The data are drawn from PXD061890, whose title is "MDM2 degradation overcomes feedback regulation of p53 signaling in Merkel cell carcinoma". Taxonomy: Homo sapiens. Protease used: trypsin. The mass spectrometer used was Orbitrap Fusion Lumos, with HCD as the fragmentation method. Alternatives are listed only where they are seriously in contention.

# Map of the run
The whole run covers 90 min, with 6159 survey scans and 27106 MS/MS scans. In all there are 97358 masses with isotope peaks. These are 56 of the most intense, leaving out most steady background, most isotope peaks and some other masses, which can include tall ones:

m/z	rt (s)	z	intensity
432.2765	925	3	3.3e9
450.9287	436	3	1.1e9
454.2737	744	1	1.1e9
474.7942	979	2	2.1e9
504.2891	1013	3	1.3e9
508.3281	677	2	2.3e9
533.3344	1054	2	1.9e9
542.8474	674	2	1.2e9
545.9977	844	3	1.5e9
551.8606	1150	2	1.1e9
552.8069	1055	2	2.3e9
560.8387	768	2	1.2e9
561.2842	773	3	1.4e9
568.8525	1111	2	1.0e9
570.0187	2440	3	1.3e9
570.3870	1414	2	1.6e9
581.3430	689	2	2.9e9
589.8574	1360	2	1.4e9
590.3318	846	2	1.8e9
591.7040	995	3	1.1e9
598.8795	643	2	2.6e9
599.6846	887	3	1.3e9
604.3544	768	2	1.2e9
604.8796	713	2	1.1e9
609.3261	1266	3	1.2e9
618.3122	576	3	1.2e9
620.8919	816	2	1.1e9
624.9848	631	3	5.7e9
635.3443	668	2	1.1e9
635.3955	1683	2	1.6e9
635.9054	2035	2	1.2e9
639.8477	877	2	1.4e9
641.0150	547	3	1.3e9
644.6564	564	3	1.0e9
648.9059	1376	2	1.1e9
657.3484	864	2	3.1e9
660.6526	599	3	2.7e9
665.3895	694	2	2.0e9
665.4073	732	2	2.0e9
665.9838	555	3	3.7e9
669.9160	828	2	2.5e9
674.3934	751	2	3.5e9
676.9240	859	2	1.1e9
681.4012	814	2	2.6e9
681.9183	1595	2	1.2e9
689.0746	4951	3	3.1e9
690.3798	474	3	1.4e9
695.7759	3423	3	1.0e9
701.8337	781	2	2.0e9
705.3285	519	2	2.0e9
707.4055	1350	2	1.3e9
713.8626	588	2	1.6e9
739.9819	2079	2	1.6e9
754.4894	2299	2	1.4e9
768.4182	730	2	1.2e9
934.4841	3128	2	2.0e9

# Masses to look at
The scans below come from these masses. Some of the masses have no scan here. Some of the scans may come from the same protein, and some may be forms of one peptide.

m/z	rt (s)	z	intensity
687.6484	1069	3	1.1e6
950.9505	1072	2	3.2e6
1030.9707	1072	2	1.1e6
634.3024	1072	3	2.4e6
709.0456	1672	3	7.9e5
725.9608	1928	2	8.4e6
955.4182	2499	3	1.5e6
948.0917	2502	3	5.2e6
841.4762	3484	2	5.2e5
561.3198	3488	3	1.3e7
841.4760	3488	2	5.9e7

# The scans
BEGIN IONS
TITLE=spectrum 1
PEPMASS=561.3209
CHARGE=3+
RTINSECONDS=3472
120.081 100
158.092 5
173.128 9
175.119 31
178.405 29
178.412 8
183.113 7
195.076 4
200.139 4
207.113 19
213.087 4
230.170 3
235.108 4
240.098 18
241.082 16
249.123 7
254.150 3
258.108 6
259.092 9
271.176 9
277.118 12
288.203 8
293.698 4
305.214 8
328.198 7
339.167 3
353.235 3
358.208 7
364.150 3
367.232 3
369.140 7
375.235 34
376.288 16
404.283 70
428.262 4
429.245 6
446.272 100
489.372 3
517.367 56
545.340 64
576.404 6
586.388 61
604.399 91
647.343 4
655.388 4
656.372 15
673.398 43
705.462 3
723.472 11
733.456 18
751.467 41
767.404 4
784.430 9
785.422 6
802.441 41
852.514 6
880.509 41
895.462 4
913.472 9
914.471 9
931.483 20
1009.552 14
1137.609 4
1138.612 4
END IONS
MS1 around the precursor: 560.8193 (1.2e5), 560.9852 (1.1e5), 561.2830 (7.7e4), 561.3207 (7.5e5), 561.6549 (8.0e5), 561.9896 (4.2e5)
Peptide candidates:
#1 (tmtpro)-VISFEEQVASIR [0.99]
What each peak is: 120.081 is immonium F, 158.092 is y1-NH3, 175.119 is y1, 207.113 is internal SF-CO, 235.108 is internal SF, 240.098 is internal EQ-H2O, 241.082 is internal EE-H2O, 249.123 is internal FE-CO, 258.108 is internal EQ, 259.092 is internal EE, 271.176 is y2-NH3, 277.118 is internal FE, 288.203 is y2, 305.214 is whole tag, 328.198 is y6-H2O++, 358.208 is y3-NH3, 364.150 is internal SFE, 375.235 is y3, 376.288 is a1, 404.283 is b1, 428.262 is y4-H2O, 429.245 is y4-NH3, 446.272 is y4, 489.372 is a2, 517.367 is b2, 545.340 is y5, 576.404 is a3, 586.388 is b3-H2O, 604.399 is b3, 655.388 is y6-H2O, 656.372 is y6-NH3, 673.398 is y6, 723.472 is a4, 733.456 is b4-H2O, 751.467 is b4, 784.430 is y7-H2O, 785.422 is y7-NH3, 802.441 is y7, 852.514 is a5, 880.509 is b5, 913.472 is y8-H2O, 914.471 is y8-H2O isotope, 931.483 is y8, 1009.552 is b6, 1137.609 is b7, 1138.612 is b7 isotope

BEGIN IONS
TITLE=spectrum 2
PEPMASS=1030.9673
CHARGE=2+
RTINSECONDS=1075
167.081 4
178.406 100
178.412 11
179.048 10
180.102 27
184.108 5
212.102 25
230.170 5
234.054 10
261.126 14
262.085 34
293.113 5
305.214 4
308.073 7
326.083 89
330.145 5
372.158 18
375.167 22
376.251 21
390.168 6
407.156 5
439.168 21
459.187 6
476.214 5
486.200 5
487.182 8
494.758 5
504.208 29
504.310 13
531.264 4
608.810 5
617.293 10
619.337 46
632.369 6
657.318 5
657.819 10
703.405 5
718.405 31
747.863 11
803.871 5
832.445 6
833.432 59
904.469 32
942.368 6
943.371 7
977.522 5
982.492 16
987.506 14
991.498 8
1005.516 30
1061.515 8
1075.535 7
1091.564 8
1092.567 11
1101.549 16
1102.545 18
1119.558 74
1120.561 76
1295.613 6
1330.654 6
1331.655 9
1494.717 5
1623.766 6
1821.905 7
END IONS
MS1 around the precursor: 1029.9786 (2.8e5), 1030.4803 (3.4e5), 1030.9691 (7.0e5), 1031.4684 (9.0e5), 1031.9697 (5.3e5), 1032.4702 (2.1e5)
Peptide candidates:
#1 (tmtpro)-AQDVDATNPNYEIM(ox)C(cam) [0.99]
What each peak is: 179.048 is y1, 184.108 is internal NP-CO, 212.102 is internal NP, 261.126 is internal IM(ox), 262.085 is y2-CH4SO, 293.113 is internal YE, 305.214 is whole tag, 308.073 is y2-H2O, 326.083 is y2, 372.158 is internal EIM(ox)-H2O, 375.167 is y3-CH4SO, 376.251 is b1, 390.168 is internal EIM(ox), 407.156 is internal NYE, 439.168 is y3, 504.208 is y4-CH4SO, 504.310 is b2, 617.293 is internal PNYEI, 619.337 is b3, 718.405 is b4, 833.432 is b5, 904.469 is b6, 942.368 is y7, 943.371 is y7 isotope, 977.522 is a7, 987.506 is b7-H2O, 1005.516 is b7, 1091.564 is a8, 1092.567 is a8 isotope, 1101.549 is b8-H2O, 1102.545 is b8-H2O isotope, 1119.558 is b8, 1120.561 is b8 isotope, 1330.654 is b10, 1331.655 is b10 isotope

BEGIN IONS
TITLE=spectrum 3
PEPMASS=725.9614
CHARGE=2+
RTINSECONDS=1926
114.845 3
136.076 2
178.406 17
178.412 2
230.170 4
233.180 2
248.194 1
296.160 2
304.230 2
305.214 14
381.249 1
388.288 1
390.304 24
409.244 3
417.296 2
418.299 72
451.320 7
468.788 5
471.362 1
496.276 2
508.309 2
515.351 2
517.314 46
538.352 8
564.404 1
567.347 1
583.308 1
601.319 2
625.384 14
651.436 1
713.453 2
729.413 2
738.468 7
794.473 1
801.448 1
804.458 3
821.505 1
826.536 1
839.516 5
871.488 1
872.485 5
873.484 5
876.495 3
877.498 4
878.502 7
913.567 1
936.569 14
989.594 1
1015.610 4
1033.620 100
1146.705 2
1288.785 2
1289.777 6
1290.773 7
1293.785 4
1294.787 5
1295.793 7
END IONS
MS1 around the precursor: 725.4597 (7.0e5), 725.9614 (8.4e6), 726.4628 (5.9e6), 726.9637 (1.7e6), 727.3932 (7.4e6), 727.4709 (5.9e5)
Peptide candidates:
#1 (tmtpro)-LPPTLSSK(tmtpro) [0.99]
What each peak is: 296.160 is internal PPT, 305.214 is whole tag, 390.304 is a1, 409.244 is internal PPTL, 418.299 is b1, 451.320 is y1, 468.788 is y6++, 496.276 is internal PPTLS, 508.309 is y7-H2O++, 515.351 is b2, 517.314 is y7++, 538.352 is y2, 583.308 is internal PPTLSS, 625.384 is y3, 713.453 is b4, 738.468 is y4, 821.505 is y5-H2O, 826.536 is b5, 839.516 is y5, 913.567 is b6, 936.569 is y6, 1015.610 is y7-H2O, 1033.620 is y7

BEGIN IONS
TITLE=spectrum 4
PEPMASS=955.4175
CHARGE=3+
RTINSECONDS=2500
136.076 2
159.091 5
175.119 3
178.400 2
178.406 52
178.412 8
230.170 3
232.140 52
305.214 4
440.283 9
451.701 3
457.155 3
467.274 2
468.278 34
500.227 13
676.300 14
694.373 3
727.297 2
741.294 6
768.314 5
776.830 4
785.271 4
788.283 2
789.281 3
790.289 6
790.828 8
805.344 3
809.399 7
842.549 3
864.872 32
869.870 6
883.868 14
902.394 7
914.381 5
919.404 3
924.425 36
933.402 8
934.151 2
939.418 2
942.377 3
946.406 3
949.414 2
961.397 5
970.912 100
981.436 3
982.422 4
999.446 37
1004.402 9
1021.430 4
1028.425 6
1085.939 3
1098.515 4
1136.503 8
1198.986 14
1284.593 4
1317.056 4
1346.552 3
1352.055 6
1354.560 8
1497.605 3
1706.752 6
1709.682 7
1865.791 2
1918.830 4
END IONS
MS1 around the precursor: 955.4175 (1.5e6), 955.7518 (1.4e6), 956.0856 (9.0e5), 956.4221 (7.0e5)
Peptide candidates:
#1 (tmtpro)-YPEDDPDYC(cam)VWVPPEGQSGDGR with a sodium ion in place of a proton (+21.982 Da) (unlocalised) [0.90]
What each peak is: 136.076 is immonium Y, 159.091 is immonium W, 175.119 is y1, 232.140 is y2, 305.214 is whole tag, 440.283 is a1, 451.701 is y9++, 457.155 is internal PEDD, 468.278 is b1, 500.227 is y10++, 676.300 is y7, 694.373 is b3, 805.344 is y8, 809.399 is b4, 902.394 is y9, 924.425 is b5, 949.414 is precursor-H2O+++, 970.912 is y17++, 981.436 is y10-H2O, 982.422 is y10-NH3, 999.446 is y10, 1028.425 is y18++, 1085.939 is y19++, 1098.515 is y11, 1198.986 is y21++, 1284.593 is y12, 1706.752 is y15, 1865.791 is b12

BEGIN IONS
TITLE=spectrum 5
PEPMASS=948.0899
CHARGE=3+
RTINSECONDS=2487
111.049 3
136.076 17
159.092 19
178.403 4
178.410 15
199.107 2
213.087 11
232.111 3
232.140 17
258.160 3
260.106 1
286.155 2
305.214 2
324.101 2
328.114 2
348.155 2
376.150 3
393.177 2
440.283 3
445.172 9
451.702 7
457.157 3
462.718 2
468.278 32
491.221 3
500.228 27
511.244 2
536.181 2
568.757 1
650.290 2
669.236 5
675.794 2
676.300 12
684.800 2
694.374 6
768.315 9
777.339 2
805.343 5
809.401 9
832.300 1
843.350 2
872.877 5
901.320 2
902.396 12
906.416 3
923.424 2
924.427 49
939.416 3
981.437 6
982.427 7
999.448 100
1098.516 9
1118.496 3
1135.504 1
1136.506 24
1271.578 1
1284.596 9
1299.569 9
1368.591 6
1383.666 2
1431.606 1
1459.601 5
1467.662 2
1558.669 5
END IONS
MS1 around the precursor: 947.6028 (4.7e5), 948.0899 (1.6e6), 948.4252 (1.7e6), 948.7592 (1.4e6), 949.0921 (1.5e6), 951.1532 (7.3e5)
Against scan 4, this peptide measures about 21.98 Da lighter. The peaks in common include scan 4's y7, y8, y9, y9++, y10, y10++, y11 and y12.
Peptide candidates:
#1 (tmtpro)-YPEDDPDYC(cam)VWVPPEGQSGDGR [0.99]
What each peak is: 136.076 is immonium Y, 159.092 is immonium W, 213.087 is internal DP, 232.111 is internal C(cam)V-CO, 232.140 is y2, 258.160 is internal VW-CO, 260.106 is internal C(cam)V, 286.155 is internal VW, 305.214 is whole tag, 324.101 is internal YC(cam), 328.114 is internal DDP, 376.150 is internal PDY, 440.283 is a1, 451.702 is y9++, 457.157 is internal PEDD, 468.278 is b1, 491.221 is y5, 500.228 is y10++, 536.181 is internal PDYC(cam), 669.236 is internal PEDDPD, 676.300 is y7, 694.374 is b3, 805.343 is y8, 809.401 is b4, 902.396 is y9, 906.416 is b5-H2O, 924.427 is b5, 981.437 is y10-H2O, 982.427 is y10-NH3, 999.448 is y10, 1098.516 is y11, 1118.496 is b7-H2O, 1136.506 is b7, 1271.578 is a8, 1284.596 is y12, 1299.569 is b8, 1383.666 is y13, 1431.606 is a9, 1459.601 is b9, 1558.669 is b10

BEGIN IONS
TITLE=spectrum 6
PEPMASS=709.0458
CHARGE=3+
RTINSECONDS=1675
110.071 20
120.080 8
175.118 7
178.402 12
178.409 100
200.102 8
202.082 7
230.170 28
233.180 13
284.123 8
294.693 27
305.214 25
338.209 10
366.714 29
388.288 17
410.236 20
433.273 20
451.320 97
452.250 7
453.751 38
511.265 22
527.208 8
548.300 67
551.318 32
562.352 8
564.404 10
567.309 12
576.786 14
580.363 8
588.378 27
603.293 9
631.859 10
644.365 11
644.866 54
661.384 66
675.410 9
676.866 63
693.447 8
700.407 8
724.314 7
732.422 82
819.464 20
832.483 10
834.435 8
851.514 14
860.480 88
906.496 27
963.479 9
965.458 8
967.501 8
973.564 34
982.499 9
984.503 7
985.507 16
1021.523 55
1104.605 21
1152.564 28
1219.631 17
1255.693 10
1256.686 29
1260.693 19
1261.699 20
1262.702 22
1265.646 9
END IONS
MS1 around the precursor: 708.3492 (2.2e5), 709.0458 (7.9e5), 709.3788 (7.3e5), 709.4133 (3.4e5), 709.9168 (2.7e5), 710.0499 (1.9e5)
Peptide candidates:
#1 (tmtpro)-QDLAQLMN(deam)SSGSHK(tmtpro) [0.95]
What each peak is: 110.071 is immonium H, 200.102 is internal AQ, 294.693 is y2++, 305.214 is whole tag, 338.209 is y3++, 410.236 is y5++, 433.273 is b1, 451.320 is y1, 453.751 is y6++, 511.265 is y7++, 548.300 is b2, 576.786 is y8++, 588.378 is y2, 661.384 is b3, 675.410 is y3, 732.422 is b4, 819.464 is y5, 832.483 is a5, 860.480 is b5, 906.496 is y6, 973.564 is b6, 1021.523 is y7, 1104.605 is b7, 1152.564 is y8, 1219.631 is b8, 1265.646 is y9

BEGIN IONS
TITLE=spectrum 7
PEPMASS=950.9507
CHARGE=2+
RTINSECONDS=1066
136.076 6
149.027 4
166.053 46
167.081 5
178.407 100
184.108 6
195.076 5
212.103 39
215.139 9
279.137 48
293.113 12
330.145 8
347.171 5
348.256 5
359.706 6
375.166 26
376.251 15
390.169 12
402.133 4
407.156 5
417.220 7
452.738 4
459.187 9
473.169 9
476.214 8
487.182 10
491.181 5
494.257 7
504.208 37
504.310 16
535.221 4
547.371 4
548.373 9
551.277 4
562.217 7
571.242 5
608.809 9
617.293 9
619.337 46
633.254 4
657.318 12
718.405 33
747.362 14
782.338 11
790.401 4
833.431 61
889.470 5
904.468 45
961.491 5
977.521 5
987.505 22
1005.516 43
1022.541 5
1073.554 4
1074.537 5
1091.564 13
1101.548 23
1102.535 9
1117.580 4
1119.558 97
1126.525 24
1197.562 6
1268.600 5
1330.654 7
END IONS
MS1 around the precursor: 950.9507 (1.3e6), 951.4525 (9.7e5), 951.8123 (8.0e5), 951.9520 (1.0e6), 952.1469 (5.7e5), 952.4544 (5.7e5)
Compared with scan 2, this peptide measures about 160.03 Da lighter. The two peak together, so the shorter may have broken off the longer in the ion source. The peaks in common include that scan's b2, b3, b4, b5, b6, b7, b8 and b10. Shifted by that mass: scan 2's y2 to 166.053 (y1 here), y3 to 279.137 (y2 here), y7 to 782.338 (y6 here).
Peptide candidates:
#1 (tmtpro)-AQDVDATNPNYEIM(ox) [0.99]
What each peak is: 136.076 is immonium Y, 166.053 is y1, 184.108 is internal NP-CO, 212.103 is internal NP, 215.139 is y2-CH4SO, 279.137 is y2, 293.113 is internal YE, 348.256 is a1, 375.166 is internal PNY, 376.251 is b1, 390.169 is y3-H2O, 407.156 is internal NYE, 504.208 is internal PNYE, 504.310 is b2, 571.242 is y4, 617.293 is internal PNYEI, 619.337 is b3, 718.405 is b4, 782.338 is y6, 833.431 is b5, 904.468 is b6, 977.521 is a7, 987.505 is b7-H2O, 1005.516 is b7, 1091.564 is a8, 1101.548 is b8-H2O, 1102.535 is b8-NH3, 1119.558 is b8, 1330.654 is b10

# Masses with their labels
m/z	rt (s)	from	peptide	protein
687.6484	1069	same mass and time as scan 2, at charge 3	(tmtpro)-AQDVDATNPNYEIM(ox)C(cam)	KIF2A
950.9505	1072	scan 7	(tmtpro)-AQDVDATNPNYEIM(ox)	KIF2A
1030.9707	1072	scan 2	(tmtpro)-AQDVDATNPNYEIM(ox)C(cam)	KIF2A
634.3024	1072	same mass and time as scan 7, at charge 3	(tmtpro)-AQDVDATNPNYEIM(ox)	KIF2A
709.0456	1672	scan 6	(tmtpro)-QDLAQLMN(deam)SSGSHK(tmtpro)	COPS4
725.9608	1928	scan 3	(tmtpro)-LPPTLSSK(tmtpro)	SLC4A1AP
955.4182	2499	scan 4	(tmtpro)-YPEDDPDYC(cam)VWVPPEGQSGDGR + a sodium ion in place of a proton (+21.982 Da) (site open)	SLC4A1AP
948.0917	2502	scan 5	(tmtpro)-YPEDDPDYC(cam)VWVPPEGQSGDGR	SLC4A1AP
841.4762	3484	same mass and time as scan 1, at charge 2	(tmtpro)-VISFEEQVASIR	COPS4
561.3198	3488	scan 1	(tmtpro)-VISFEEQVASIR	COPS4
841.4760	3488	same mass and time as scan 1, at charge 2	(tmtpro)-VISFEEQVASIR	COPS4

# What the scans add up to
- Scans 1 and 6: 2 peptides of COP9 signalosome complex subunit 4 (COPS4, Q9BT78). These scans cover residues 7-20 and 96-107 of its 406 residues.
- Scans 2 and 7: 2 peptides of Kinesin-like protein KIF2A (KIF2A, O00139). These scans cover residues 185-199 of its 706 residues.
- Scans 3, 4 and 5: 2 peptides of Kanadaptin (SLC4A1AP, Q9BWU0). These scans cover residues 704-733 of its 742 residues.